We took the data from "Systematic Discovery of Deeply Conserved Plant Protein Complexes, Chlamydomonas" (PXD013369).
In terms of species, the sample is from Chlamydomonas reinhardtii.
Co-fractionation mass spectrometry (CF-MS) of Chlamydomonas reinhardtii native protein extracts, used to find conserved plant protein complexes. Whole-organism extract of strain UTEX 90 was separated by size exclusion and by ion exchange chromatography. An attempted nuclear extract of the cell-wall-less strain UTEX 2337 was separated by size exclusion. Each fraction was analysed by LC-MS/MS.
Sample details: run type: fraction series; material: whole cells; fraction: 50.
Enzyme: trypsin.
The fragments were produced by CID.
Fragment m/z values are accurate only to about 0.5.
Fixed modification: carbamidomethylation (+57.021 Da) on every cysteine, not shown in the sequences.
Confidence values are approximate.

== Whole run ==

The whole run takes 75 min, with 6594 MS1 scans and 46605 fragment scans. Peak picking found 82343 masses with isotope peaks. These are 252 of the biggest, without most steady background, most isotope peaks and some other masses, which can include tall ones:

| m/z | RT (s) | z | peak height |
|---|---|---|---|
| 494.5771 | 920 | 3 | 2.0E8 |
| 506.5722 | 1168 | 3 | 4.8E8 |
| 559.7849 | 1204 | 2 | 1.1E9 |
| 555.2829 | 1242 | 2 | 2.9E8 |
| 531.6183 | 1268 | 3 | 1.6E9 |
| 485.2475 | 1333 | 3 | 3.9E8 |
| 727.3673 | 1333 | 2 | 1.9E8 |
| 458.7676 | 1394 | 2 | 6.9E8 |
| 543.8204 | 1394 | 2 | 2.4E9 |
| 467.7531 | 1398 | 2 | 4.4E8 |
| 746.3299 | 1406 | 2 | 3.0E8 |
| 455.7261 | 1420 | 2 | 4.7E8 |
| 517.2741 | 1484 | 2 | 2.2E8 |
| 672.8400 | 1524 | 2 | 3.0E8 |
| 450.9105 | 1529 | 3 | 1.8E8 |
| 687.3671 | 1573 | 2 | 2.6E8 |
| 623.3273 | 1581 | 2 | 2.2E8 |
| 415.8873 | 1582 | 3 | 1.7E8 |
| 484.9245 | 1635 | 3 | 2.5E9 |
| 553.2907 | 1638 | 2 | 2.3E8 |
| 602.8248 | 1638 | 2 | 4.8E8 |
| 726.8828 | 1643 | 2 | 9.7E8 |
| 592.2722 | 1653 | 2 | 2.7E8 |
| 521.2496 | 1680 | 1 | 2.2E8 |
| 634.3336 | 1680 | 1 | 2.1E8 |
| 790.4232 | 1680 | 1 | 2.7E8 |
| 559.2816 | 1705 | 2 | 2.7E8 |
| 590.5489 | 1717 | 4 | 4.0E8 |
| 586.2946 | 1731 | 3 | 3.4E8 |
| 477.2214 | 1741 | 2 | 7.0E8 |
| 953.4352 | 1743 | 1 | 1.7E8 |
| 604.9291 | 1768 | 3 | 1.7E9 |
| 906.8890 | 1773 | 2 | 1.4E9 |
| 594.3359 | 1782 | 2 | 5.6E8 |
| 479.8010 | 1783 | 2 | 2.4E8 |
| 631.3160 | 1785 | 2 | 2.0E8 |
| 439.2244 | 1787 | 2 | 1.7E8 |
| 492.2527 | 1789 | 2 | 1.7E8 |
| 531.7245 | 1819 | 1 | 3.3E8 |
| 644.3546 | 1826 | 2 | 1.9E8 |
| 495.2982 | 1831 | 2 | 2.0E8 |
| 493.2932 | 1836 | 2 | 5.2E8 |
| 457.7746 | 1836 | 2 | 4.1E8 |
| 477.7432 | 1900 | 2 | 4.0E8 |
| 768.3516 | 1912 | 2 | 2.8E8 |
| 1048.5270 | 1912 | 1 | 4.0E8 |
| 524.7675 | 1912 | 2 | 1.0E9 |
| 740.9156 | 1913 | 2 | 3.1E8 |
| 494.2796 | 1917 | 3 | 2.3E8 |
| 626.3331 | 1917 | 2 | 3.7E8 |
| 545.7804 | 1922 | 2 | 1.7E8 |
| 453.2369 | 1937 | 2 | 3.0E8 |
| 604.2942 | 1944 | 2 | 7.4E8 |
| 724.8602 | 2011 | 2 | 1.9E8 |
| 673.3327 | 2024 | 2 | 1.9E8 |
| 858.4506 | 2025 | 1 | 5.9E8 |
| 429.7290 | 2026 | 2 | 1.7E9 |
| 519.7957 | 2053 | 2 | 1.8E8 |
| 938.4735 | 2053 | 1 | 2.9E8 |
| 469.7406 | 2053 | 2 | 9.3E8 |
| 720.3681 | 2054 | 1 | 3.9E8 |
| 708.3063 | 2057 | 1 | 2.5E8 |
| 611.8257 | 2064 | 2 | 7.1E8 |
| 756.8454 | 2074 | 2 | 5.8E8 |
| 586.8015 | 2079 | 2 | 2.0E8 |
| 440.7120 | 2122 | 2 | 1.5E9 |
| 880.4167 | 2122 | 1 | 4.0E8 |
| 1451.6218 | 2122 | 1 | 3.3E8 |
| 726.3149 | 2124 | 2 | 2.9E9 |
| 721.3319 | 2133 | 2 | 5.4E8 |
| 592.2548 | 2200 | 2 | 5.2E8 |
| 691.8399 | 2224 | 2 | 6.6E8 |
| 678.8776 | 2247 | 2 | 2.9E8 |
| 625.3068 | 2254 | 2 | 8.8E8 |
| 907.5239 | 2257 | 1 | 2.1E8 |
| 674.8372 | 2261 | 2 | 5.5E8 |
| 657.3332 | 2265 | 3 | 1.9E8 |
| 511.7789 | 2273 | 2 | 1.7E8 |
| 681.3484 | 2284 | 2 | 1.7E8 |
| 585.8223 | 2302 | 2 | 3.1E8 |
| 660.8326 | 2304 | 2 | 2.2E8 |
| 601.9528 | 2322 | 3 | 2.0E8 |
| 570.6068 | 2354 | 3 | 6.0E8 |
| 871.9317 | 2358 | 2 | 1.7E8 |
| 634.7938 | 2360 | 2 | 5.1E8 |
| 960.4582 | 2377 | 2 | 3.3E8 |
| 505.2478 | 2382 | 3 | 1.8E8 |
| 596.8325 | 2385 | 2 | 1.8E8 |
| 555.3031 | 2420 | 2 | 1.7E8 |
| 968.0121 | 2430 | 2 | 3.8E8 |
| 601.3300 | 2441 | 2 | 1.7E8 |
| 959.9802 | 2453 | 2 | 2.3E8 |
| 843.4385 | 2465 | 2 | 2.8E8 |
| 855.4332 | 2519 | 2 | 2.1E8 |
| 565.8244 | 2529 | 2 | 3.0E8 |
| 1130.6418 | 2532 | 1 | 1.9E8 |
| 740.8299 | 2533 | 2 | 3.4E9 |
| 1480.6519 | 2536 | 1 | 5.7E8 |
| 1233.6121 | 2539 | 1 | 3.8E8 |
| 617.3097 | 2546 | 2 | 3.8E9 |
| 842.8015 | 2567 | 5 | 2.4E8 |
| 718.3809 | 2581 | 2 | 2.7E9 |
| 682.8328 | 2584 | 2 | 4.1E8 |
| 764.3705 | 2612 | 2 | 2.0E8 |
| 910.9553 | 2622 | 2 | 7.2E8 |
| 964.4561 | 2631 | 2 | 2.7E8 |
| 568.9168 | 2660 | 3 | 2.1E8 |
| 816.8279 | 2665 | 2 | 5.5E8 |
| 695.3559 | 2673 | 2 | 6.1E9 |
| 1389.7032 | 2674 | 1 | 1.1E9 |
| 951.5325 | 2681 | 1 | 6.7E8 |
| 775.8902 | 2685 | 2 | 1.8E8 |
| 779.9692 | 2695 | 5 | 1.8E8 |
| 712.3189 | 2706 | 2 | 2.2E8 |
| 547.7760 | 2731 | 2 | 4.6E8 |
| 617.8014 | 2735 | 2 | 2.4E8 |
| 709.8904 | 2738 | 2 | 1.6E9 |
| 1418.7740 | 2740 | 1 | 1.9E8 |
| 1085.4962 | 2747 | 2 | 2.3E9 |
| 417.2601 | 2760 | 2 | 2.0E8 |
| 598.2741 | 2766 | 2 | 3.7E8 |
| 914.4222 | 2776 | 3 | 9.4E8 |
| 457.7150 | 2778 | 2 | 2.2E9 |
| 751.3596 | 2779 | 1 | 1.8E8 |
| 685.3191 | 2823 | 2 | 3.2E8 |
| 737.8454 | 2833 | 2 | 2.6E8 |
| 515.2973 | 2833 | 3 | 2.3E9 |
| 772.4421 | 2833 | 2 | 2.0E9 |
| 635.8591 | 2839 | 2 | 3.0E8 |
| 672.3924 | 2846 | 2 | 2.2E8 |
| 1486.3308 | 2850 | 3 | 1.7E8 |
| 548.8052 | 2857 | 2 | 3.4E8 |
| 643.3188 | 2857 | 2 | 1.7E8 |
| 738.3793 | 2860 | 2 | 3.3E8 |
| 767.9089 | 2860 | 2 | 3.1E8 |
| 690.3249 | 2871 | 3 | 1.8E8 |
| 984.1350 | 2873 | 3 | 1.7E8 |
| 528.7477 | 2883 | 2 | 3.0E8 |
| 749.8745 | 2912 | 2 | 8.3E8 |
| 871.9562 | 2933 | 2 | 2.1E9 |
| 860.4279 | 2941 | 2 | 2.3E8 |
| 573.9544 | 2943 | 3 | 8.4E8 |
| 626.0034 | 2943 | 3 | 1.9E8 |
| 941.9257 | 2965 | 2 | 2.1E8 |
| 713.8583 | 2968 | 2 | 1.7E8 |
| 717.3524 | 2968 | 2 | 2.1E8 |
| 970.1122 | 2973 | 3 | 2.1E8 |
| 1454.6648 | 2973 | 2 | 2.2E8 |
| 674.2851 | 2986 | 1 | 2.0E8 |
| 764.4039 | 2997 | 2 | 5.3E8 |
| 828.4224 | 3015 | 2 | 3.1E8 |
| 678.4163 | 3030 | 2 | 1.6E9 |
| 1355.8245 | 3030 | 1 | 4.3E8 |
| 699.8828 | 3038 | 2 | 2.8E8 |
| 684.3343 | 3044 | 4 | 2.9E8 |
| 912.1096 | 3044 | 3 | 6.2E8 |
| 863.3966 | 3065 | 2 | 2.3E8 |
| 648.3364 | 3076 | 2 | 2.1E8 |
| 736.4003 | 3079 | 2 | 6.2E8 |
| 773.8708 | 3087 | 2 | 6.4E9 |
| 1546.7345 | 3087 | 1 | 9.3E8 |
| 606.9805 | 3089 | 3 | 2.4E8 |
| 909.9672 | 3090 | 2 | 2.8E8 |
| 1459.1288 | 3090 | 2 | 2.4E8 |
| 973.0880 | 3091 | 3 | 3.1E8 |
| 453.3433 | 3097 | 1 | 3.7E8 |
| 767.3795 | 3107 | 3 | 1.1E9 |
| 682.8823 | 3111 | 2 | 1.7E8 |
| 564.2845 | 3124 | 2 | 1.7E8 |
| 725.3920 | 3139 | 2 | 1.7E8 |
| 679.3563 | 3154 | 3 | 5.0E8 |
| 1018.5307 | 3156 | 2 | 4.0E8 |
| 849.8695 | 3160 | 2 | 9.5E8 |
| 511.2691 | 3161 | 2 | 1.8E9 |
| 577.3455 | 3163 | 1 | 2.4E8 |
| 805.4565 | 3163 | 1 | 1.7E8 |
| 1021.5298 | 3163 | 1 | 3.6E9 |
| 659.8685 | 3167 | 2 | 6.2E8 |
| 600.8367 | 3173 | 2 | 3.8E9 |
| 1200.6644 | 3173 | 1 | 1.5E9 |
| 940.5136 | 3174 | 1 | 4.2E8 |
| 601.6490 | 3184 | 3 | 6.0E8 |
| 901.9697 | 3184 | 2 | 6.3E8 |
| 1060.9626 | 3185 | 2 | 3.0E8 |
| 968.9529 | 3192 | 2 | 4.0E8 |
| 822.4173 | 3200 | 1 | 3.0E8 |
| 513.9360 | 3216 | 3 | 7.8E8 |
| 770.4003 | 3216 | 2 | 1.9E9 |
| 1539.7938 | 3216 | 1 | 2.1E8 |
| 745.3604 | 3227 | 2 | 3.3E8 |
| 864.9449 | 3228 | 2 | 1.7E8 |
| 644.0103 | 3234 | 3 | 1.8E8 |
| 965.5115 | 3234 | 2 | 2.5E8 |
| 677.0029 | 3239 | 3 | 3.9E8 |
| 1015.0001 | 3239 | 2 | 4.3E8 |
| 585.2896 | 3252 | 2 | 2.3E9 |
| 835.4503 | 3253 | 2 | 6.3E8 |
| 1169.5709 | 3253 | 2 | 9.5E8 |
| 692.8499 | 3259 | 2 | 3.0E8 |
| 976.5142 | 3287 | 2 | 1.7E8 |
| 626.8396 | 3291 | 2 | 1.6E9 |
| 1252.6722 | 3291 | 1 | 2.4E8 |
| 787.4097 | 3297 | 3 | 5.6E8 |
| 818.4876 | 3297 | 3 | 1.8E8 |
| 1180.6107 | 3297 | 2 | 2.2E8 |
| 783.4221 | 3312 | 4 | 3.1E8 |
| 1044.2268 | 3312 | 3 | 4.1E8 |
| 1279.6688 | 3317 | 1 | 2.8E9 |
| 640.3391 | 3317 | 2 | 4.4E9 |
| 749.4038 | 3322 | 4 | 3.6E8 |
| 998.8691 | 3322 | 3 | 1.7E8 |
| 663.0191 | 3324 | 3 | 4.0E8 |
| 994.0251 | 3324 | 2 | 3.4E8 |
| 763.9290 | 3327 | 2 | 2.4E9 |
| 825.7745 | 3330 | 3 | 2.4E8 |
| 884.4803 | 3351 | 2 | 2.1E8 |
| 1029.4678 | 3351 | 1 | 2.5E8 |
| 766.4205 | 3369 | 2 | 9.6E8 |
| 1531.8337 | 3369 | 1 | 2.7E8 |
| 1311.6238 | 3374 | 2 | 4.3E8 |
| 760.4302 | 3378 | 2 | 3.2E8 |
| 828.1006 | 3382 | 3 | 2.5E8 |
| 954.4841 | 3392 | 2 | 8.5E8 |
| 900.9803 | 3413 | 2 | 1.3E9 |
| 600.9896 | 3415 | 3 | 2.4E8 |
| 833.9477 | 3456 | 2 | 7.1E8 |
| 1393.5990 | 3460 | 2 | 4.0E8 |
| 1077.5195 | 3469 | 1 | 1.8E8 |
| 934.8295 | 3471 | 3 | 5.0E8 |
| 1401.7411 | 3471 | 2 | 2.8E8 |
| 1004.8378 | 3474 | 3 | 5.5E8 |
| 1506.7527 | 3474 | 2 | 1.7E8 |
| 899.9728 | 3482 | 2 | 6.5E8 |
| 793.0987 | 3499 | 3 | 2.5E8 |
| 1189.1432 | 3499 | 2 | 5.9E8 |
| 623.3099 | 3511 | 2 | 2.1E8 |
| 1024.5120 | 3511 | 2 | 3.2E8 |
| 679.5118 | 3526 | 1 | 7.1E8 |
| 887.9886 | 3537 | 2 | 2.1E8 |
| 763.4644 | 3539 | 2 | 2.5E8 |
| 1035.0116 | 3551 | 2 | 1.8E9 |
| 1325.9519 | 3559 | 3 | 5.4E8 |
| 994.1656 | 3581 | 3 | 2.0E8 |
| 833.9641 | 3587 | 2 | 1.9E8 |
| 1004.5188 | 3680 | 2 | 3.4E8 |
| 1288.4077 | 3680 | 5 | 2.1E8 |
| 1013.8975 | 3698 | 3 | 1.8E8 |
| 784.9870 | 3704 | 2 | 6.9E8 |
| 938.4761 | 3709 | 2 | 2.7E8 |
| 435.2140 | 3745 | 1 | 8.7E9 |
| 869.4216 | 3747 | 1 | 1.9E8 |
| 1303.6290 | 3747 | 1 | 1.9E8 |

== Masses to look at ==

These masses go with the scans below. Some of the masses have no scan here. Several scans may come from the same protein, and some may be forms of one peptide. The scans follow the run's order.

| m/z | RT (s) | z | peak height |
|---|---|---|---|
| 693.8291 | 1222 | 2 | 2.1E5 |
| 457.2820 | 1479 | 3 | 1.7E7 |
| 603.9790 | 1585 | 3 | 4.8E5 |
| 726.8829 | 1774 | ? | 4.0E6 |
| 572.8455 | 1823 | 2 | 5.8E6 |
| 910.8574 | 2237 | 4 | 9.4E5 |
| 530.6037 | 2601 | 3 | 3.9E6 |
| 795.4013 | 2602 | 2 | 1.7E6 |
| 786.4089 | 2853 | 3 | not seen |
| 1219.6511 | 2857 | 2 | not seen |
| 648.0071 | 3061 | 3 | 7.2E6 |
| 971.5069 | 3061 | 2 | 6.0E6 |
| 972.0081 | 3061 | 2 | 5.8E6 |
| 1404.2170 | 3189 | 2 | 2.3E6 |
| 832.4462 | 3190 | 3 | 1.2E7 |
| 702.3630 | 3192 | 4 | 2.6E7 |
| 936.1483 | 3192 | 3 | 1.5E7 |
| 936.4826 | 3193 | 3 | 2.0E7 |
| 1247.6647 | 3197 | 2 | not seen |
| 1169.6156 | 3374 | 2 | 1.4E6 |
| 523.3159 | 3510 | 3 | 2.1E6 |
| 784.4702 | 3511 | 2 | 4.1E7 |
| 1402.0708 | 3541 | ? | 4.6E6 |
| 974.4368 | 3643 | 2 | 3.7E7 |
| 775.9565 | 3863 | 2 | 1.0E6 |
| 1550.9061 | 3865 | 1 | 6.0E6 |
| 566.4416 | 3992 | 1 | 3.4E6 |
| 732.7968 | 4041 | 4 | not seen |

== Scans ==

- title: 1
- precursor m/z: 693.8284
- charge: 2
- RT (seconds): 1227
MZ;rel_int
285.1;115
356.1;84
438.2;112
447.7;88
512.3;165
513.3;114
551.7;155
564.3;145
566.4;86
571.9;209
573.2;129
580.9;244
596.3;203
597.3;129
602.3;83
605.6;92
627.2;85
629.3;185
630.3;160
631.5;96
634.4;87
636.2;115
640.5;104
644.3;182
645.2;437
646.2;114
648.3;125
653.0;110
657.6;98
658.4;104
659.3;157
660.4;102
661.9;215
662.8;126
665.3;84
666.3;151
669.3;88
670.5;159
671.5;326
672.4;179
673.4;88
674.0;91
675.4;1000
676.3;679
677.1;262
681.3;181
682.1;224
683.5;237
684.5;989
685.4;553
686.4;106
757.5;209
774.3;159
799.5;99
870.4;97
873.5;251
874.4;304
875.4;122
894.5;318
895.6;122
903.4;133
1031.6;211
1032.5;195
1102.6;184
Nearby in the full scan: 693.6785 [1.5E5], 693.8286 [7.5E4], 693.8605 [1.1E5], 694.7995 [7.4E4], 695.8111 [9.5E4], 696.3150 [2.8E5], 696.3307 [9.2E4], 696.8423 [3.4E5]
Annotation:
* 602.3 = y5
* 659.3 = y6 +G
* 774.3 = y7 +D
* 903.4 = y8 +E
* 580.9 = y10^2 +QE
* 596.3 = b5-NH3
* 684.5 = parent-H2O^2
Leading candidate: LLQEEDGDQSPR
Confidence: 0.99
Other possibilities: none in contention
From: MYND-type domain-containing protein (CHLRE_03g150700v5, A0A2K3DVN0)

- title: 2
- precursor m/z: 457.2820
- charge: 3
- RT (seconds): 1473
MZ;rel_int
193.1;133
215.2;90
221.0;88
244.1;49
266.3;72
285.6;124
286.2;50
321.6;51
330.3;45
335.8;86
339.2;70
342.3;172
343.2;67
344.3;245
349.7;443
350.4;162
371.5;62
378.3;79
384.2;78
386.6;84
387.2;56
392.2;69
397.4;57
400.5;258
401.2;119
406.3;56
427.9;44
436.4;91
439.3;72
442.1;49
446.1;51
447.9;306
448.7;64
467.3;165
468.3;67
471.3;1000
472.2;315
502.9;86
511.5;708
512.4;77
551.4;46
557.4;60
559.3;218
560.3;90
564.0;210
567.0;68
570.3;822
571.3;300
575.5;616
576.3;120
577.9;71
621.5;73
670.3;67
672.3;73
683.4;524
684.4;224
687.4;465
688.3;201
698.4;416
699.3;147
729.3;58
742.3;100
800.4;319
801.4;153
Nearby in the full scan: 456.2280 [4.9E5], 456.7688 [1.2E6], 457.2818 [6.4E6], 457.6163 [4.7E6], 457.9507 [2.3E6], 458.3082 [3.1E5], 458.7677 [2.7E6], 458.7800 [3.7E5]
Annotation:
* 244.1 = y2 +PK
* 471.3 = y4 +AR
* 570.3 = y5 +V
* 285.6 = y5^2
* 683.4 = y6 +L
* 342.3 = y6^2
* 406.3 = y7^2 +Q
* 511.5 = y9^2 +PL
* 575.5 = y10^2 +K
* 221.0 = b2 +GY
* 559.3 = b5 +KPL
* 687.4 = b6 +Q
* 344.3 = b6^2
* 800.4 = b7 +L
* 401.2 = b7^2
* 564.0 = b10^2 +VAR
* 670.3 = b6-NH3
* 193.1 = a2
* 472.2 = y4 iso1
* 560.3 = b5 iso1
* 571.3 = y5 iso1
* 684.4 = y6 iso1
* 688.3 = b6 iso1
* 801.4 = b7 iso1
Leading candidate: GYKPLQLVARPK
Confidence: 0.99
Other possibilities: none in contention
From: Uncharacterized protein (CHLRE_17g708750v5, A0A2K3CPG2)

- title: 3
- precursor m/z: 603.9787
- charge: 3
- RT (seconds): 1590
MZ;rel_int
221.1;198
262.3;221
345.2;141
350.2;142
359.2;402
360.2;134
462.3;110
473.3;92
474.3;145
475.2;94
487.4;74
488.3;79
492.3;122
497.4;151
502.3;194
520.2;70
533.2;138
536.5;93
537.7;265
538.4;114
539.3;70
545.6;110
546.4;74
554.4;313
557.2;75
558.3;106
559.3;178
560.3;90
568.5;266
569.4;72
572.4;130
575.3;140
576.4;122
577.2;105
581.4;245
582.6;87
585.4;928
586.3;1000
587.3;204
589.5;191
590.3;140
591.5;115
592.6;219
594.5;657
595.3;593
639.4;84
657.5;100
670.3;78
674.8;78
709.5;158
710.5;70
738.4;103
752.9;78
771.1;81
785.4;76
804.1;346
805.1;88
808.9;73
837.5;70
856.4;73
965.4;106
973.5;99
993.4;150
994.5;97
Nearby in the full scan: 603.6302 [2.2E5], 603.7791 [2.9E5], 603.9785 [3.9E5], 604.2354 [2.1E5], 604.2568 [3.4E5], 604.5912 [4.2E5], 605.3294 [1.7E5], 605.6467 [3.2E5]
Annotation:
* 462.3 = y4
* 533.2 = y5 +A
* 670.3 = y6 +H
* 785.4 = y7 +D
* 973.5 = y9 +GM
* 487.4 = y9^2
* 572.4 = y11^2 +AV
* 771.1 = y15^2
* 738.4 = b7
* 837.5 = b8 +V
* 674.8 = b13^2
* 752.9 = b15^2 +GV
* 350.2 = b3-NH3
* 639.4 = b12^2 or a6
Leading candidate: LRPVNSAVGMDHAGVMR
Confidence: 0.90
Other possibilities: none in contention
From: MYND-type domain-containing protein (CHLRE_03g150700v5, A0A2K3DVN0)

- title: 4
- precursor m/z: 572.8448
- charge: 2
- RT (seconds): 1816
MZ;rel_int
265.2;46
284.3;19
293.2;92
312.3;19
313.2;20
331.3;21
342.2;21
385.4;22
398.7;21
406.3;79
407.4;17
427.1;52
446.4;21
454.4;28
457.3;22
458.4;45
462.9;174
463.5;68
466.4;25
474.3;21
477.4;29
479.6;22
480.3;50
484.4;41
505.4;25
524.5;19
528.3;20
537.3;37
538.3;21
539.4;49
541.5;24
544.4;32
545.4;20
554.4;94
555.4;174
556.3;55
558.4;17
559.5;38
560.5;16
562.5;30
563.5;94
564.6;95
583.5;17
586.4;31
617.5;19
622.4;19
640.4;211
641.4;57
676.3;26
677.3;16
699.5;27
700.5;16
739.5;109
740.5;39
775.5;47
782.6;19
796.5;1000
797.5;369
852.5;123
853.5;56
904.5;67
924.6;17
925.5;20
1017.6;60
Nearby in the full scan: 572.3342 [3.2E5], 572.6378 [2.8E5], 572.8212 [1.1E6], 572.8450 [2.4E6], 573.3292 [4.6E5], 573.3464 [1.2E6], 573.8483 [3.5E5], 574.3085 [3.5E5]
Compared with scan 2, this peptide measures about 225.15 Da lighter. The peaks in common include scan 2's b5. Shifted by that mass, divided by the ion's charge: scan 2's y6 to 458.4 (y4 here), y10^2 to 462.9 (y8^2 here).
Annotation:
* 458.4 = y4
* 586.4 = y5 +Q
* 699.5 = y6 +L
* 796.5 = y7 +P
* 462.9 = y8^2 +K
* 446.4 = b4
* 559.5 = b5 +L
* 560.5 = b5 iso1
* 797.5 = y7 iso1
Leading candidate: GYKPLQLVAR
Confidence: 0.99
Other possibilities: none in contention
From: Uncharacterized protein (CHLRE_17g708750v5, A0A2K3CPG2)

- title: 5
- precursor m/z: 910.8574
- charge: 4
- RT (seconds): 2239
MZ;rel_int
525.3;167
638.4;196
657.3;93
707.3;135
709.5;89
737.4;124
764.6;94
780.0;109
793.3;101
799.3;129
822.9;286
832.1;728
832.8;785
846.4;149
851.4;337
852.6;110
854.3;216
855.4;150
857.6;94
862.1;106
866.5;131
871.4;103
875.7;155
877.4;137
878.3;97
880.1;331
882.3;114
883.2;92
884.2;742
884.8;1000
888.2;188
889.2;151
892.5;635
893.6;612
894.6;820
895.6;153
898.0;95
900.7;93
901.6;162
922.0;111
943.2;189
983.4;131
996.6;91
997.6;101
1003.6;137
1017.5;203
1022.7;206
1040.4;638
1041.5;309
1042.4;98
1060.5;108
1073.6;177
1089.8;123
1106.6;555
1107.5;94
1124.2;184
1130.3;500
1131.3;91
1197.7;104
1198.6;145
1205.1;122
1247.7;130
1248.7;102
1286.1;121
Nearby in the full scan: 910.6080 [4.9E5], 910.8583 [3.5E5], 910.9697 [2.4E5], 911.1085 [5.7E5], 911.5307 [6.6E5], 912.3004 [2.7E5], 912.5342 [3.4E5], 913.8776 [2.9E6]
Annotation: none
Leading candidate: no reliable match

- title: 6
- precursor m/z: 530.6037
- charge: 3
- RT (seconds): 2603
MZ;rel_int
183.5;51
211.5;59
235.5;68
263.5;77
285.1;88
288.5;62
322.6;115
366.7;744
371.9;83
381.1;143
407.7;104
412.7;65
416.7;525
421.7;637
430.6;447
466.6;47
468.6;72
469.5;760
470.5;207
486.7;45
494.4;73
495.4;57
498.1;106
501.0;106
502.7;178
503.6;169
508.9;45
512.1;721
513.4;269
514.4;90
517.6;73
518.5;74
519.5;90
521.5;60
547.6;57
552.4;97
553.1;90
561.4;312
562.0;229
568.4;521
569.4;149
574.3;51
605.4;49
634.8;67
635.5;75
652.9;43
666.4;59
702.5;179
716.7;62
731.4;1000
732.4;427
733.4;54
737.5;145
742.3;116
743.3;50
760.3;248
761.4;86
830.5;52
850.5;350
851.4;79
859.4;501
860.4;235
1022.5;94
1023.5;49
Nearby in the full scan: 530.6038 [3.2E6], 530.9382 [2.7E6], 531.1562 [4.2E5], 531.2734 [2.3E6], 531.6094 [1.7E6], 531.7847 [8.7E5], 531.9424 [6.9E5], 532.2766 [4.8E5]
Annotation:
* 469.5 = y3 +FFR
* 568.4 = y4 +V
* 731.4 = y5 +Y
* 830.5 = y6 +V
* 466.6 = y7^2 +T
* 716.7 = y11^2
* 381.1 = b7^2
* 859.4 = b8 +V
* 430.6 = b8^2
* 1022.5 = b9 +Y
* 512.1 = b9^2
* 561.4 = b10^2 +V
* 742.3 = b7-H2O
* 371.9 = b7-H2O^2
* 502.7 = b9-H2O^2
* 552.4 = b10-H2O^2
* 760.3 = b7 or y12^2
* 470.5 = y3 iso1
* 569.4 = y4 iso1
* 732.4 = y5 iso1
* 743.3 = b7-H2O iso1
* 860.4 = b8 iso1
* 1023.5 = b9 iso1
Leading candidate: ASEKQDTVYVFFR
Confidence: 0.99
Other possibilities: none in contention
From: Uncharacterized protein (CHLRE_17g708750v5, A0A2K3CPG2)

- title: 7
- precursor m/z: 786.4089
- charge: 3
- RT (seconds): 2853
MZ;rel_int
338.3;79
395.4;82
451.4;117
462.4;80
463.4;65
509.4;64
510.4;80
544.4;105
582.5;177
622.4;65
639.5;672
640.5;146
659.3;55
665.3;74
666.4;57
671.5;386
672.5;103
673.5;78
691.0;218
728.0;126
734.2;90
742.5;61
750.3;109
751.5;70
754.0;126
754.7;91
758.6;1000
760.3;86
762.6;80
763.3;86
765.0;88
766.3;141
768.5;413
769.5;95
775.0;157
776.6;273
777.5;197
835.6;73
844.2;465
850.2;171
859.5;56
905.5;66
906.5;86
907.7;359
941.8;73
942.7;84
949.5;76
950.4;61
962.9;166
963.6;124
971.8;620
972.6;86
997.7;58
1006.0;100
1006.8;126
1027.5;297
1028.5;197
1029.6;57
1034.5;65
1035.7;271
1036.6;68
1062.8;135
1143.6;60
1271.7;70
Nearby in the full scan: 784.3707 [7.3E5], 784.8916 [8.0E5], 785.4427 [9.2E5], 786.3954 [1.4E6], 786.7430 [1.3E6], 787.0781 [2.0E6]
Annotation:
* 671.5 = y6
* 942.7 = y8 +RD
* 750.3 = y12^2
* 850.2 = y14^2 +TV
* 907.7 = y15^2 +D
* 971.8 = y16^2 +Q
* 1035.7 = y17^2 +K
* 691.0 = y17^3
* 1143.6 = y19^2 +SE
* 544.4 = b5
* 659.3 = b6 +D
* 760.3 = b7 +T
* 859.5 = b8 +V
* 844.2 = b14^2
* 941.8 = b16^2 +PV
* 1006.0 = b17^2 +Q
* 1062.8 = b18^2 +I
* 768.5 = y7-H2O
* 742.5 = b7-H2O
* 672.5 = y6 iso1
* 769.5 = y7-H2O iso1
Leading candidate: ASEKQDTVYVFFRDPVQISK
Confidence: 0.99
Other possibilities: none in contention
From: Uncharacterized protein (CHLRE_17g708750v5, A0A2K3CPG2)

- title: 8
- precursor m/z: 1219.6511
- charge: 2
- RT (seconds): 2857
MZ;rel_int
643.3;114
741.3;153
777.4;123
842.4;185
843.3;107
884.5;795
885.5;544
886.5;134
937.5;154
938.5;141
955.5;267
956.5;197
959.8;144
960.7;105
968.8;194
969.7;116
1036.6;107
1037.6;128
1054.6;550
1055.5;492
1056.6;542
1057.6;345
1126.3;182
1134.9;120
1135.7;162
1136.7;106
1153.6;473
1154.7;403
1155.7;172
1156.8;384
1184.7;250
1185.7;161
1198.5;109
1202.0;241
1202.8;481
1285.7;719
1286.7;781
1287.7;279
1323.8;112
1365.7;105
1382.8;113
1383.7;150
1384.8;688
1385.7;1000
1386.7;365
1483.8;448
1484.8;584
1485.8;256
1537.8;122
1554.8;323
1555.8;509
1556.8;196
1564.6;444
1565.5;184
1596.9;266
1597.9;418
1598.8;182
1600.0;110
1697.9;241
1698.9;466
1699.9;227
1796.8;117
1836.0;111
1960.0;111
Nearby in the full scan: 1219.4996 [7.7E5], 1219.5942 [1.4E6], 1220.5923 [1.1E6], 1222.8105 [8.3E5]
Annotation: none
Leading candidate: unassigned

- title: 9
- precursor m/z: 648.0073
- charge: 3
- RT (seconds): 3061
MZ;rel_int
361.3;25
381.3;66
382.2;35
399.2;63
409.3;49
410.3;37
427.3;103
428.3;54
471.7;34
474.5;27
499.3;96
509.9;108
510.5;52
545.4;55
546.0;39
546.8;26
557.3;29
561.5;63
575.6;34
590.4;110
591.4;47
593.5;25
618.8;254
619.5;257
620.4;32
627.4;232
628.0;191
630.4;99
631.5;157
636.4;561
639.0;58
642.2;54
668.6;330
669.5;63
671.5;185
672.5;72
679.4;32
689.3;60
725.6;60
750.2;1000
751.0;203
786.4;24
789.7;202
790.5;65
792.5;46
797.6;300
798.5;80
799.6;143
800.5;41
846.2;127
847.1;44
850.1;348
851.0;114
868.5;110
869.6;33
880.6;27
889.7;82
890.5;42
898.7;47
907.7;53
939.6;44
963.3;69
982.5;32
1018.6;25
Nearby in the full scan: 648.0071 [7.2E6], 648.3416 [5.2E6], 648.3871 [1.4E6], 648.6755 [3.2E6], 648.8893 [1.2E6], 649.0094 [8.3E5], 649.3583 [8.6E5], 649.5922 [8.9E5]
Compared with scan 7, the neutral mass is about 415.20 Da lighter. Shared peaks include that scan's y6, y12^2, y14^2 and y15^2. Moved by the same mass, divided by the ion's charge: that scan's b14^2 to 636.4 (b10^2 here).
Annotation:
* 671.5 = y6
* 786.4 = y7 +D
* 545.4 = y9^2 +FR
* 618.8 = y10^2 +F
* 668.6 = y11^2 +V
* 750.2 = y12^2 +Y
* 799.6 = y13^2 +V
* 850.1 = y14^2 +T
* 907.7 = y15^2 +D
* 636.4 = b10^2
* 590.4 = b5-NH3
* 689.3 = b6-NH3
* 627.4 = b10-H2O^2
* 789.7 = b13-H2O^2
* 846.2 = b14-H2O^2
* 889.7 = b15-H2O^2
* 427.3 = b4-NH3 or b7^2
* 591.4 = b5-NH3 iso1
* 672.5 = y6 iso1
Leading candidate: QDTVYVFFRDPVQISK
Confidence: 0.99
Other possibilities: none in contention
From: Uncharacterized protein (CHLRE_17g708750v5, A0A2K3CPG2)

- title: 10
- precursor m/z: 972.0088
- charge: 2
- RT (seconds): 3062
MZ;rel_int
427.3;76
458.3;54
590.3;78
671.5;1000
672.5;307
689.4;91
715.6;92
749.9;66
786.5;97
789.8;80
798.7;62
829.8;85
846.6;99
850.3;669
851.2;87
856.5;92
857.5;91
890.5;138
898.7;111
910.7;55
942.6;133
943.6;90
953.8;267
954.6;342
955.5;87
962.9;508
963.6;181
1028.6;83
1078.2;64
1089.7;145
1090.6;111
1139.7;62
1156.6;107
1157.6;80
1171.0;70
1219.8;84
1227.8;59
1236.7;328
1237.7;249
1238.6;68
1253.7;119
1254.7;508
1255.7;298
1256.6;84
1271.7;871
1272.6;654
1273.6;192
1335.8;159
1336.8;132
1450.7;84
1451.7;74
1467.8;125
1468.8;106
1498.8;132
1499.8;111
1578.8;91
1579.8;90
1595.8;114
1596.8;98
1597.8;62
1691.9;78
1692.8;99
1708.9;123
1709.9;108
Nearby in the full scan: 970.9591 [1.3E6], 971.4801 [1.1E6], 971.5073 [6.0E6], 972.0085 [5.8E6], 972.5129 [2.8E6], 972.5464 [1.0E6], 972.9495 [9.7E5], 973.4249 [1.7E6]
Annotation:
* 671.5 = y6
* 786.5 = y7 +D
* 942.6 = y8 +R
* 1089.7 = y9 +F
* 1236.7 = y10 +F
* 1335.8 = y11 +V
* 1498.8 = y12 +Y
* 749.9 = y12^2
* 850.3 = y14^2 +TV
* 1156.6 = b9
* 1271.7 = b10 +D
* 1467.8 = b12 +PV
* 1595.8 = b13 +Q
* 798.7 = b13^2
* 1708.9 = b14 +I
* 458.3 = y4-NH3
* 427.3 = b4-NH3
* 590.3 = b5-NH3
* 689.4 = b6-NH3
* 1139.7 = b9-NH3
* 1253.7 = b10-H2O
* 1254.7 = b10-NH3
* 1450.7 = b12-NH3
* 1578.8 = b13-NH3
* 1691.9 = b14-NH3
* 898.7 = b15^2 or y15-H2O^2
* 962.9 = parent-H2O^2
* 672.5 = y6 iso1
* 943.6 = y8 iso1
* 1090.6 = y9 iso1
* 1157.6 = b9 iso1
* 1237.7 = y10 iso1
* 1255.7 = b10-NH3 iso1
* 1272.6 = b10 iso1
* 1336.8 = y11 iso1
* 1451.7 = b12-NH3 iso1
* 1468.8 = b12 iso1
* 1499.8 = y12 iso1
* 1579.8 = b13-NH3 iso1
* 1596.8 = b13 iso1
* 1692.8 = b14-NH3 iso1
* 1709.9 = b14 iso1
Leading candidate: QDTVYVFFRDPVQISK picked at isotope +1
Confidence: 0.99
Other possibilities: none in contention
From: Uncharacterized protein (CHLRE_17g708750v5, A0A2K3CPG2)

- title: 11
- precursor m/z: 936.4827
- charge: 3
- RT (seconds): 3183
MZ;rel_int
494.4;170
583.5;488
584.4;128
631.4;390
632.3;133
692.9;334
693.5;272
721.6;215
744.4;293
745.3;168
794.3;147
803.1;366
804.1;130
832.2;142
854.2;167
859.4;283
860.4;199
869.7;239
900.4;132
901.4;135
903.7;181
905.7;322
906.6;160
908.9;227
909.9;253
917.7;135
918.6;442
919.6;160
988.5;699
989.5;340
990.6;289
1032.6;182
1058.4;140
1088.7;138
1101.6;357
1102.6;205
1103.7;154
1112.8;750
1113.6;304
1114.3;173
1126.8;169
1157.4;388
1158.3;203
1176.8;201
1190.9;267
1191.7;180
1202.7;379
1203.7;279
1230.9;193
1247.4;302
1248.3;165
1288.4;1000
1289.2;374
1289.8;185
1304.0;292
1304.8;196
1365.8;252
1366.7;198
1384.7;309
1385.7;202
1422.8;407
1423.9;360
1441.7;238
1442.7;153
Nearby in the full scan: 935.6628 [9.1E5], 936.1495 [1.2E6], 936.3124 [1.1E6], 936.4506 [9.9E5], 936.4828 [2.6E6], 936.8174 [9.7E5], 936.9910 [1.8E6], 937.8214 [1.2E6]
Annotation:
* 494.4 = y4
* 631.4 = y5 +H
* 744.4 = y6 +I
* 859.4 = y7 +D
* 988.5 = y8 +E
* 1101.6 = y9 +I
* 1384.7 = y11 +PW
* 692.9 = y11^2
* 1441.7 = y12 +G
* 721.6 = y12^2
* 803.1 = y13^2 +Y
* 908.9 = y15^2 +PD
* 1112.8 = y20^2
* 1190.9 = y21^2 +R
* 1247.4 = y22^2 +I
* 1304.0 = y23^2 +I
* 869.7 = y23^3
* 583.5 = b5
* 1202.7 = b12
* 1365.8 = b13 +Y
* 1422.8 = b14 +G
* 909.9 = b17^2 +PWI
* 1088.7 = b20^2 +EDI
* 1157.4 = b21^2 +H
* 1230.9 = b22^2 +F
* 1288.4 = b23^2 +D
* 584.4 = b5 iso1
* 632.3 = y5 iso1
* 745.3 = y6 iso1
* 989.5 = y8 iso1
* 1102.6 = y9 iso1
* 1203.7 = b12 iso1
* 1385.7 = y11 iso1
* 1423.9 = b14 iso1
* 1442.7 = y12 iso1
Leading candidate: VTIIRPPGVGPDYGPWIEDIHFDGR picked at isotope +1
Confidence: 0.99
Other possibilities: none in contention
From: Uncharacterized protein (CHLRE_17g708750v5, A0A2K3CPG2)

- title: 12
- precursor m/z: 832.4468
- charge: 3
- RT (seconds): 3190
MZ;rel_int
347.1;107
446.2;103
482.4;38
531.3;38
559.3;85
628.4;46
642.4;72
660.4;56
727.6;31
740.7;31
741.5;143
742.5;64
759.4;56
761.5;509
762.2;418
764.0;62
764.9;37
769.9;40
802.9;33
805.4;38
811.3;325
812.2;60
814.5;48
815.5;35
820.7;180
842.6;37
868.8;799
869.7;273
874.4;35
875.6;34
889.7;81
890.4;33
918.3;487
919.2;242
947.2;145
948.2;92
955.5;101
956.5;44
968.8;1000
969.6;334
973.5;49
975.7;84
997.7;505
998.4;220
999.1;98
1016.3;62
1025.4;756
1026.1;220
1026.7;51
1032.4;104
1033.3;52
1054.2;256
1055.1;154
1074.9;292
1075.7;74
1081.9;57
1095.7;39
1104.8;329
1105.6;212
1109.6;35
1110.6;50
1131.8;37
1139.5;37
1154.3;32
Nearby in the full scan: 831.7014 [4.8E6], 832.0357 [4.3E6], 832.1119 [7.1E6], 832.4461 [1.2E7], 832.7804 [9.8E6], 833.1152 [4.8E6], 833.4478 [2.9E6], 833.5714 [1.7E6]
Annotation:
* 727.6 = y6
* 842.6 = y7 +D
* 761.5 = y14^2
* 811.3 = y15^2 +V
* 868.8 = y16^2 +D
* 918.3 = y17^2 +V
* 968.8 = y18^2 +T
* 1025.4 = y19^2 +L
* 1074.9 = y20^2 +V
* 347.1 = b3 +CGE
* 446.2 = b4 +V
* 559.3 = b5 +L
* 660.4 = b6 +T
* 759.4 = b7 +V
* 874.4 = b8 +D
* 973.5 = b9 +V
* 642.4 = b6-H2O
* 955.5 = y8 or b9-H2O
Leading candidate: CGEVLTVDVPPEVSGIDLTPLKR picked at isotope +1
Confidence: 0.99
Other possibilities: none in contention
From: Uncharacterized protein (CHLRE_17g708750v5, A0A2K3CPG2)

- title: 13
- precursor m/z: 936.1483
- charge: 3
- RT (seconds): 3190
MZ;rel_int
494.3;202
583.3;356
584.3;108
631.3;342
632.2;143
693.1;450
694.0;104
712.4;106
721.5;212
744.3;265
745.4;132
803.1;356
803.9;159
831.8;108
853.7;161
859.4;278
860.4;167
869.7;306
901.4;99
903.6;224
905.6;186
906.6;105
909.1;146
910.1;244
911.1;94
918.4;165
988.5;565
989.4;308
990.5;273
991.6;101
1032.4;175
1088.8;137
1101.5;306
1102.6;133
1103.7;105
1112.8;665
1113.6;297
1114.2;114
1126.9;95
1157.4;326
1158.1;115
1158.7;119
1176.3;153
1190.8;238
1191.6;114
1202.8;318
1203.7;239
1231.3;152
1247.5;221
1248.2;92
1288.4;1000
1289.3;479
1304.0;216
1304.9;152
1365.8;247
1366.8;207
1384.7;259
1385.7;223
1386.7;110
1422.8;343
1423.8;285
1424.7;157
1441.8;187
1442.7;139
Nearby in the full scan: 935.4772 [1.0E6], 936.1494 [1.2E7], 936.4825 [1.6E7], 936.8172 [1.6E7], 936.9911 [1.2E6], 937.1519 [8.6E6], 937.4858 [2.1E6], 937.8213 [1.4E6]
Annotation:
* 494.3 = y4
* 631.3 = y5 +H
* 744.3 = y6 +I
* 859.4 = y7 +D
* 988.5 = y8 +E
* 1101.5 = y9 +I
* 1384.7 = y11 +PW
* 693.1 = y11^2
* 1441.8 = y12 +G
* 721.5 = y12^2
* 803.1 = y13^2 +Y
* 909.1 = y15^2 +PD
* 1112.8 = y20^2
* 1190.8 = y21^2 +R
* 1247.5 = y22^2 +I
* 1304.0 = y23^2 +I
* 869.7 = y23^3
* 583.3 = b5
* 1202.8 = b12
* 1365.8 = b13 +Y
* 1422.8 = b14 +G
* 853.7 = b16^2 +PW
* 910.1 = b17^2 +I
* 1032.4 = b19^2 +ED
* 1088.8 = b20^2 +I
* 1157.4 = b21^2 +H
* 1288.4 = b23^2 +FD
* 905.6 = a9
* 584.3 = b5 iso1
* 632.2 = y5 iso1
* 745.4 = y6 iso1
* 989.4 = y8 iso1
* 1102.6 = y9 iso1
* 1203.7 = b12 iso1
* 1366.8 = b13 iso1
* 1385.7 = y11 iso1
* 1423.8 = b14 iso1
* 1442.7 = y12 iso1
Leading candidate: VTIIRPPGVGPDYGPWIEDIHFDGR
Confidence: 0.99
Other possibilities: none in contention
From: Uncharacterized protein (CHLRE_17g708750v5, A0A2K3CPG2)

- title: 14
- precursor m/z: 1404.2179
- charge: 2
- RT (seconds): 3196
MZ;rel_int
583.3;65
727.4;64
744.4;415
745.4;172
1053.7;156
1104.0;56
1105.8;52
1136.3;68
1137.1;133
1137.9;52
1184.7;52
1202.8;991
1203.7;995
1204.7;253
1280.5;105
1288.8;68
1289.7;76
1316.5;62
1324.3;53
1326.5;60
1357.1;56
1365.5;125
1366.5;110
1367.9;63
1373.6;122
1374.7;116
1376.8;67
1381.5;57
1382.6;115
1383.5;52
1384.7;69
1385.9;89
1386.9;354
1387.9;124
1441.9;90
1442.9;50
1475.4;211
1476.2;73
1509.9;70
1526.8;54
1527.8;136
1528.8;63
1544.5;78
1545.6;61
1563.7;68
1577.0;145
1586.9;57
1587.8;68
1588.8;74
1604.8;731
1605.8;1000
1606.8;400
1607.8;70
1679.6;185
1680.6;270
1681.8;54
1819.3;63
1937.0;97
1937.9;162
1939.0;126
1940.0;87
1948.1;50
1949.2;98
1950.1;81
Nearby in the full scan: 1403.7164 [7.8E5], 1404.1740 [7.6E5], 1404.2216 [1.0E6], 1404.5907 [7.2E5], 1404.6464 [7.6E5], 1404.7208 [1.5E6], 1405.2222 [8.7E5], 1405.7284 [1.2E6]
Annotation:
* 744.4 = y6
* 1384.7 = y11
* 1441.9 = y12 +G
* 1604.8 = y13 +Y
* 583.3 = b5
* 1202.8 = b12
* 1948.1 = b18
* 727.4 = y6-NH3
* 1586.9 = y13-H2O
* 1587.8 = y13-NH3
* 1184.7 = b12-H2O
* 745.4 = y6 iso1
* 1442.9 = y12 iso1
* 1588.8 = y13-NH3 iso1
Leading candidate: VTIIRPPGVGPDYGPWIEDIHFDGR picked at isotope +1
Confidence: 0.90
Other possibilities: none in contention
From: Uncharacterized protein (CHLRE_17g708750v5, A0A2K3CPG2)

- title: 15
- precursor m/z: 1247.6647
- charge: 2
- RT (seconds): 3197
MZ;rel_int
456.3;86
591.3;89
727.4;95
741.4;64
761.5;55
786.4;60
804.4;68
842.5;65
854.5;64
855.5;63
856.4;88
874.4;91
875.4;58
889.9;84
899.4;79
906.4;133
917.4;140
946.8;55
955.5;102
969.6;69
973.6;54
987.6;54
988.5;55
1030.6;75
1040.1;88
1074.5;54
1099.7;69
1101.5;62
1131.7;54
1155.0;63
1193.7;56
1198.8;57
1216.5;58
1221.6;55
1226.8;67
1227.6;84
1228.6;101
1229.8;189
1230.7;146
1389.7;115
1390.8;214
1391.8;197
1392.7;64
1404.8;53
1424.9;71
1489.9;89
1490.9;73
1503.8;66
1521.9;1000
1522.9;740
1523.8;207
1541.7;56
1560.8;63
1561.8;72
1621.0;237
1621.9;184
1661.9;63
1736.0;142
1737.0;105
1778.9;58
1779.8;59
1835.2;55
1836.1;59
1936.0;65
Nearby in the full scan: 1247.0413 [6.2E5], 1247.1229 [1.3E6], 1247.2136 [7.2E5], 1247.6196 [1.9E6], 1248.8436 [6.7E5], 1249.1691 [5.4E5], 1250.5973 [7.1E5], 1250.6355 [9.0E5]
Annotation:
* 727.4 = y6
* 842.5 = y7 +D
* 1099.7 = y10 +SGI
* 1198.8 = y11 +V
* 1424.9 = y13 +PE
* 1521.9 = y14 +P
* 761.5 = y14^2
* 1621.0 = y15 +V
* 1736.0 = y16 +D
* 1835.2 = y17 +V
* 1936.0 = y18 +T
* 874.4 = b8
* 973.6 = b9 +V
* 1503.8 = y14-H2O
* 741.4 = b7-H2O
* 856.4 = b8-H2O
* 955.5 = b9-H2O
* 875.4 = b8 iso1
* 1522.9 = y14 iso1
* 1621.9 = y15 iso1
* 1737.0 = y16 iso1
* 1836.1 = y17 iso1
Leading candidate: CGEVLTVDVPPEVSGIDLTPLKR
Confidence: 0.99
Other possibilities: none in contention
From: Uncharacterized protein (CHLRE_17g708750v5, A0A2K3CPG2)

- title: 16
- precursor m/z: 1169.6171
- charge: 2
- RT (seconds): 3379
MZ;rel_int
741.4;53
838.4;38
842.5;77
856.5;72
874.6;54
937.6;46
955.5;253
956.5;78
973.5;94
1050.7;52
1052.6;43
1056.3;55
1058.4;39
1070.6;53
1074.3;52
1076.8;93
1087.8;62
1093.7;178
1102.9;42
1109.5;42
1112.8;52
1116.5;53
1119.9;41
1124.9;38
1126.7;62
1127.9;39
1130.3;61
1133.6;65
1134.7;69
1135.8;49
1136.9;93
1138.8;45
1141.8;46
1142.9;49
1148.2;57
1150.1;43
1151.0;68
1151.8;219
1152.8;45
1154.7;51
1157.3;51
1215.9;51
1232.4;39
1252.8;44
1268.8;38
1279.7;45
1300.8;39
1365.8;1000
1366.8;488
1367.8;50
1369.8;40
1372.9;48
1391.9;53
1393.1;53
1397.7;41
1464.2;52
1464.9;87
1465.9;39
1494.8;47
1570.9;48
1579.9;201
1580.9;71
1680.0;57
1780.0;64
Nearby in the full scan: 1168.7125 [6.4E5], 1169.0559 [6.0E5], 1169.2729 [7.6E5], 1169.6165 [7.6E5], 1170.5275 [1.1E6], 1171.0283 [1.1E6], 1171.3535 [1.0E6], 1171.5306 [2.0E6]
Relative to scan 15, the neutral mass is about 156.10 Da lighter. Shared peaks include that scan's b8 and b9. Shifted by that mass: that scan's y14 to 1365.8 (y13 here), y15 to 1464.9 (y14 here), y16 to 1579.9 (y15 here), y18 to 1780.0 (y17 here).
Annotation:
* 1365.8 = y13
* 1464.9 = y14 +V
* 1579.9 = y15 +D
* 1780.0 = y17 +TV
* 874.6 = b8
* 973.5 = b9 +V
* 1070.6 = b10 +P
* 838.4 = y8-H2O
* 1154.7 = y11-NH3
* 741.4 = b7-H2O
* 955.5 = b9-H2O
* 1052.6 = b10-H2O
* 956.5 = b9-H2O iso1
* 1366.8 = y13 iso1
* 1465.9 = y14 iso1
* 1580.9 = y15 iso1
Leading candidate: CGEVLTVDVPPEVSGIDLTPLK
Confidence: 0.90
Other possibilities: none in contention
From: Uncharacterized protein (CHLRE_17g708750v5, A0A2K3CPG2)

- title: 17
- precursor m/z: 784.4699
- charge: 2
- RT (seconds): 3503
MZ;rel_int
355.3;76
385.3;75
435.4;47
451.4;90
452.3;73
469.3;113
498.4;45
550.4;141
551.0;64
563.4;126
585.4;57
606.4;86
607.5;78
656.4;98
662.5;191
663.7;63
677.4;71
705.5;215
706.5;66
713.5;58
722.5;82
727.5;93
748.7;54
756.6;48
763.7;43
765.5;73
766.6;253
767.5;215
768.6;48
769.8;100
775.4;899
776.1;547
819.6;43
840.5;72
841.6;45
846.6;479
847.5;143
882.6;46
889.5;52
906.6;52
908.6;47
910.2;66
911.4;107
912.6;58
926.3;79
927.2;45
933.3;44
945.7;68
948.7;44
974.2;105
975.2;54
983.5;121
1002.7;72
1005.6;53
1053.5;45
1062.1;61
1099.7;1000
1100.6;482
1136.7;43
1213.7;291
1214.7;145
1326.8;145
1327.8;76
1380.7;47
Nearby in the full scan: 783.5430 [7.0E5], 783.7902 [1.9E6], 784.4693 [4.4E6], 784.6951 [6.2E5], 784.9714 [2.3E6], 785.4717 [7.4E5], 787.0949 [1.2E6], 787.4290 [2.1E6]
Annotation:
* 435.4 = y3 +FLR
* 563.4 = y4 +Q
* 662.5 = y5 +V
* 846.6 = y7 +AI
* 945.7 = y8 +V
* 1002.7 = y9 +G
* 1099.7 = y10 +P
* 550.4 = y10^2
* 1213.7 = y11 +N
* 1326.8 = y12 +L
* 355.3 = b3 +QLL
* 469.3 = b4 +N
* 722.5 = b7 +PGV
* 906.6 = b9 +AI
* 1005.6 = b10 +V
* 451.4 = b4-H2O
* 606.4 = b6-NH3
* 705.5 = b7-NH3
* 889.5 = b9-NH3
* 765.5 = a8
* 663.7 = y5 iso1
* 706.5 = b7-NH3 iso1
* 847.5 = y7 iso1
* 1100.6 = y10 iso1
* 1214.7 = y11 iso1
* 1327.8 = y12 iso1
Leading candidate: QLLNPGVAIVQFLR
Confidence: 0.99
Other possibilities: none in contention
From: Uncharacterized protein (CHLRE_17g708750v5, A0A2K3CPG2)

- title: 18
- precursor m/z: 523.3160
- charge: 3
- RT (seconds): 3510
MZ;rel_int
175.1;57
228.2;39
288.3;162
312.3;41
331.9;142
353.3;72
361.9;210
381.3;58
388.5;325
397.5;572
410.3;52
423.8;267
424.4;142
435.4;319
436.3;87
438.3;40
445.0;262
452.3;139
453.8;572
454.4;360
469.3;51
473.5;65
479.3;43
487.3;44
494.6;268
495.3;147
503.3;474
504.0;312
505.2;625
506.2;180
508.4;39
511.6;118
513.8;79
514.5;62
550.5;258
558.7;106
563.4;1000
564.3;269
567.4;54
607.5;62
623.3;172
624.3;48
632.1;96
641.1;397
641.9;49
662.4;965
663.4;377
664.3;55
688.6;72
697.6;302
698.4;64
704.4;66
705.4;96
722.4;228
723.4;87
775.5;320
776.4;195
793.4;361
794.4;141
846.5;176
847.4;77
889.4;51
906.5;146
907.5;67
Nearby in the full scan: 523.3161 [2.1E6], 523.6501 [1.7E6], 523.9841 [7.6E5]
The same neutral mass as scan 17, in a different charge state and at about the same time. Shared peaks include scan 17's b4, b7, b9, y3, y4, y5, y7 and y10^2.
Annotation:
* 175.1 = y1 +R
* 288.3 = y2 +L
* 435.4 = y3 +F
* 563.4 = y4 +Q
* 662.4 = y5 +V
* 331.9 = y5^2
* 775.5 = y6 +I
* 846.5 = y7 +A
* 423.8 = y7^2
* 473.5 = y8^2 +V
* 550.5 = y10^2 +PG
* 607.5 = y11^2 +N
* 469.3 = b4
* 623.3 = b6 +PG
* 722.4 = b7 +V
* 361.9 = b7^2
* 793.4 = b8 +A
* 397.5 = b8^2
* 906.5 = b9 +I
* 453.8 = b9^2
* 503.3 = b10^2 +V
* 567.4 = b11^2 +Q
* 641.1 = b12^2 +F
* 697.6 = b13^2 +L
* 452.3 = b4-NH3
* 704.4 = b7-H2O
* 705.4 = b7-NH3
* 632.1 = b12-H2O^2
* 688.6 = b13-H2O^2
* 388.5 = b8-H2O^2 or y6^2
* 436.3 = y3 iso1
* 564.3 = y4 iso1
* 624.3 = b6 iso1
* 663.4 = y5 iso1
* 723.4 = b7 iso1
* 776.4 = y6 iso1
* 794.4 = b8 iso1
* 847.4 = y7 iso1
* 907.5 = b9 iso1
Leading candidate: QLLNPGVAIVQFLR
Confidence: 0.99
Other possibilities: none in contention
From: Uncharacterized protein (CHLRE_17g708750v5, A0A2K3CPG2)

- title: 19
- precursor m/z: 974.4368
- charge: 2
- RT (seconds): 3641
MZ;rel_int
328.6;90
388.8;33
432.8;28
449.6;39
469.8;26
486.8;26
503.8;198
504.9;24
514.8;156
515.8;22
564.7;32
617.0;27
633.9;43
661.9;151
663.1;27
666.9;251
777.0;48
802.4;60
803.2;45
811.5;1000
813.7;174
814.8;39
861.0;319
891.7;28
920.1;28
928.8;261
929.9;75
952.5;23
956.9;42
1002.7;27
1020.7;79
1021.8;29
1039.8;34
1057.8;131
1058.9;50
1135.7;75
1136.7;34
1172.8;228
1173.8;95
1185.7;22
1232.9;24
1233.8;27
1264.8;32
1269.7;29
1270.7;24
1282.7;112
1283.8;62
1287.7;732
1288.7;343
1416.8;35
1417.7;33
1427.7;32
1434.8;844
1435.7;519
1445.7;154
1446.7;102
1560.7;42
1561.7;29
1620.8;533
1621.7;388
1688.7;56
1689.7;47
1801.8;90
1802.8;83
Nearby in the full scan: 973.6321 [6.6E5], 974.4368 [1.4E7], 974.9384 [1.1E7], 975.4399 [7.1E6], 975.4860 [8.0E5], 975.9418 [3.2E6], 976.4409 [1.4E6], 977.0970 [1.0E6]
Annotation:
* 813.7 = y6
* 928.8 = y7 +D
* 1057.8 = y8 +E
* 1172.8 = y9 +D
* 1287.7 = y10 +D
* 1434.8 = y11 +F
* 1620.8 = y12 +W
* 328.6 = b3 +DLV
* 891.7 = b7
* 1020.7 = b8 +E
* 1135.7 = b9 +D
* 1282.7 = b10 +F
* 1445.7 = b11 +Y
* 1560.7 = b12 +D
* 1801.8 = b14 +QL
* 1039.8 = y8-H2O
* 1269.7 = y10-H2O
* 1416.8 = y11-H2O
* 1002.7 = b8-H2O
* 1264.8 = b10-H2O
* 1427.7 = b11-H2O
* 814.8 = y6 iso1
* 929.9 = y7 iso1
* 1021.8 = b8 iso1
* 1058.9 = y8 iso1
* 1136.7 = b9 iso1
* 1173.8 = y9 iso1
* 1283.8 = b10 iso1
* 1288.7 = y10 iso1
* 1417.7 = y11-H2O iso1
* 1435.7 = y11 iso1
* 1446.7 = b11 iso1
* 1561.7 = b12 iso1
* 1621.7 = y12 iso1
* 1802.8 = b14 iso1
Leading candidate: DLVWFDDEDFYDQLK
Confidence: 0.99
Other possibilities: none in contention
From: Uncharacterized protein (CHLRE_17g708750v5, A0A2K3CPG2)

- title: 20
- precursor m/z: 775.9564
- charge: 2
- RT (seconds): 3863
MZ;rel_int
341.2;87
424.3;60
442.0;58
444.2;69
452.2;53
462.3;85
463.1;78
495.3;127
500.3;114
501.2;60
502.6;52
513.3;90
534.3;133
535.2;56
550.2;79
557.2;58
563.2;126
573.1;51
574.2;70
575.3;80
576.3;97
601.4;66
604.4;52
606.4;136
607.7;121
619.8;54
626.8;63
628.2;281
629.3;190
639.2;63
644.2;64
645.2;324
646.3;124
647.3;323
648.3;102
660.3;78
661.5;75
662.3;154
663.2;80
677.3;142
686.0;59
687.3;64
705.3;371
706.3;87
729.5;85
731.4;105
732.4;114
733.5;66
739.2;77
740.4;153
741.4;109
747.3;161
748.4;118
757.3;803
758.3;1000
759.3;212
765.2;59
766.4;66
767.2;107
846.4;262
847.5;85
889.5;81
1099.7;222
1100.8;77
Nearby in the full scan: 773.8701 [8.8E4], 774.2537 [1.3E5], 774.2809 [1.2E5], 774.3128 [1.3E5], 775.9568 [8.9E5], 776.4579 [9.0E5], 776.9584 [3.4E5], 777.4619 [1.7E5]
Compared with scan 17, this peptide measures about 17.03 Da lighter. Recurring here: scan 17's y4, y5, y7 and y10. Shifted by that mass: that scan's b4 to 452.2, b7 to 705.3, b9 to 889.5.
Annotation:
* 563.2 = y4
* 662.3 = y5 +V
* 846.4 = y7 +AI
* 1099.7 = y10 +PGV
* 452.2 = b4
* 606.4 = b6 +PG
* 705.3 = b7 +V
* 889.5 = b9 +AI
* 757.3 = y6-H2O
* 687.3 = b7-H2O
* 424.3 = a4
* 677.3 = a7
* 758.3 = b8-H2O or y6-NH3
* 767.2 = parent-H2O^2
* 663.2 = y5 iso1
* 706.3 = b7 iso1
* 847.5 = y7 iso1
* 1100.8 = y10 iso1
Leading candidate: [Gln->pyro-Glu]-QLLNPGVAIVQFLR
Confidence: 0.90
Other possibilities: none in contention
From: Uncharacterized protein (CHLRE_17g708750v5, A0A2K3CPG2)

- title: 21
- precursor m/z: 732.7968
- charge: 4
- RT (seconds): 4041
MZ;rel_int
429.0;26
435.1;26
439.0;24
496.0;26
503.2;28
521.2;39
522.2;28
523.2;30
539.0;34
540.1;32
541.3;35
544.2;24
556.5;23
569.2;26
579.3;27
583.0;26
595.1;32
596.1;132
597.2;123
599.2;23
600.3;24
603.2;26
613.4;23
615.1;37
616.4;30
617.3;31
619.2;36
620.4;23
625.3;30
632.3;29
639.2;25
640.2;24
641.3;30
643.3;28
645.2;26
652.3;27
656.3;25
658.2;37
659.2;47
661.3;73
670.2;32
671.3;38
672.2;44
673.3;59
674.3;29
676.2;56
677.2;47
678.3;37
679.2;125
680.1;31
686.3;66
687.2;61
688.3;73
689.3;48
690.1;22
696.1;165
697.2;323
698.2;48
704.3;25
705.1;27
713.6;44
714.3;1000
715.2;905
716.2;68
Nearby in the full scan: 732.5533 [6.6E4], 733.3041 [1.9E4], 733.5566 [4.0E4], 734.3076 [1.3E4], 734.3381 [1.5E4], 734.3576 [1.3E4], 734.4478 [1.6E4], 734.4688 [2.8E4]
Annotation: none
Leading candidate: unidentified

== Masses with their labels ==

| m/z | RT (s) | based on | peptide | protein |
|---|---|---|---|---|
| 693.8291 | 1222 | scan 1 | LLQEEDGDQSPR | MYND-type domain-containing protein (A0A2K3DVN0) |
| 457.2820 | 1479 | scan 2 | GYKPLQLVARPK | Uncharacterized protein (A0A2K3CPG2) |
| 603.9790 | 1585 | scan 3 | LRPVNSAVGMDHAGVMR | MYND-type domain-containing protein (A0A2K3DVN0) |
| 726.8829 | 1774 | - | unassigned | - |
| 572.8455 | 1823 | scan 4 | GYKPLQLVAR | Uncharacterized protein (A0A2K3CPG2) |
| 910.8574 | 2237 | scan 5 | unassigned | - |
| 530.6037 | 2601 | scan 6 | ASEKQDTVYVFFR | Uncharacterized protein (A0A2K3CPG2) |
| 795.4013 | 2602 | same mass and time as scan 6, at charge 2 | ASEKQDTVYVFFR | Uncharacterized protein (A0A2K3CPG2) |
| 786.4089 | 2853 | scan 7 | ASEKQDTVYVFFRDPVQISK | Uncharacterized protein (A0A2K3CPG2) |
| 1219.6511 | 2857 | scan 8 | unassigned | - |
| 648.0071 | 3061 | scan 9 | QDTVYVFFRDPVQISK | Uncharacterized protein (A0A2K3CPG2) |
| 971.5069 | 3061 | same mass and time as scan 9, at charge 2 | QDTVYVFFRDPVQISK | Uncharacterized protein (A0A2K3CPG2) |
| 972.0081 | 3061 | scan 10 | QDTVYVFFRDPVQISK picked at isotope +1 | Uncharacterized protein (A0A2K3CPG2) |
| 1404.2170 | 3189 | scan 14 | VTIIRPPGVGPDYGPWIEDIHFDGR picked at isotope +1 | Uncharacterized protein (A0A2K3CPG2) |
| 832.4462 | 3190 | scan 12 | CGEVLTVDVPPEVSGIDLTPLKR picked at isotope +1 | Uncharacterized protein (A0A2K3CPG2) |
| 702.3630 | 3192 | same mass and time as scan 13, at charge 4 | VTIIRPPGVGPDYGPWIEDIHFDGR | Uncharacterized protein (A0A2K3CPG2) |
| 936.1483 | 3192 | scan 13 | VTIIRPPGVGPDYGPWIEDIHFDGR | Uncharacterized protein (A0A2K3CPG2) |
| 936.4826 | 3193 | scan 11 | VTIIRPPGVGPDYGPWIEDIHFDGR picked at isotope +1 | Uncharacterized protein (A0A2K3CPG2) |
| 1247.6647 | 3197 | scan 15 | CGEVLTVDVPPEVSGIDLTPLKR | Uncharacterized protein (A0A2K3CPG2) |
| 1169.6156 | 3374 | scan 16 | CGEVLTVDVPPEVSGIDLTPLK | Uncharacterized protein (A0A2K3CPG2) |
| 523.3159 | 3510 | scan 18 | QLLNPGVAIVQFLR | Uncharacterized protein (A0A2K3CPG2) |
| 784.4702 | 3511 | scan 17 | QLLNPGVAIVQFLR | Uncharacterized protein (A0A2K3CPG2) |
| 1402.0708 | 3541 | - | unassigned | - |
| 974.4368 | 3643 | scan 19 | DLVWFDDEDFYDQLK | Uncharacterized protein (A0A2K3CPG2) |
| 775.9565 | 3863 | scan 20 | [Gln->pyro-Glu]-QLLNPGVAIVQFLR | Uncharacterized protein (A0A2K3CPG2) |
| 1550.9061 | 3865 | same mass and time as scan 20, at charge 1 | [Gln->pyro-Glu]-QLLNPGVAIVQFLR | Uncharacterized protein (A0A2K3CPG2) |
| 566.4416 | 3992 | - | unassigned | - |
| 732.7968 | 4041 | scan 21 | unassigned | - |

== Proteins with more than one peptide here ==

- Scans 1 and 3: 2 peptides of MYND-type domain-containing protein (CHLRE_03g150700v5, A0A2K3DVN0). These scans cover residues 121-132 and 206-222 of its 622 residues.
- Scans 2, 4, 6, 7, 9, 10, 11, 12, 13, 14, 15, 16, 17, 18, 19 and 20: 10 peptides of Uncharacterized protein (CHLRE_17g708750v5, A0A2K3CPG2). These scans cover residues 117-143, 161-180, 185-198, 225-247 and 268-292 of its 314 residues.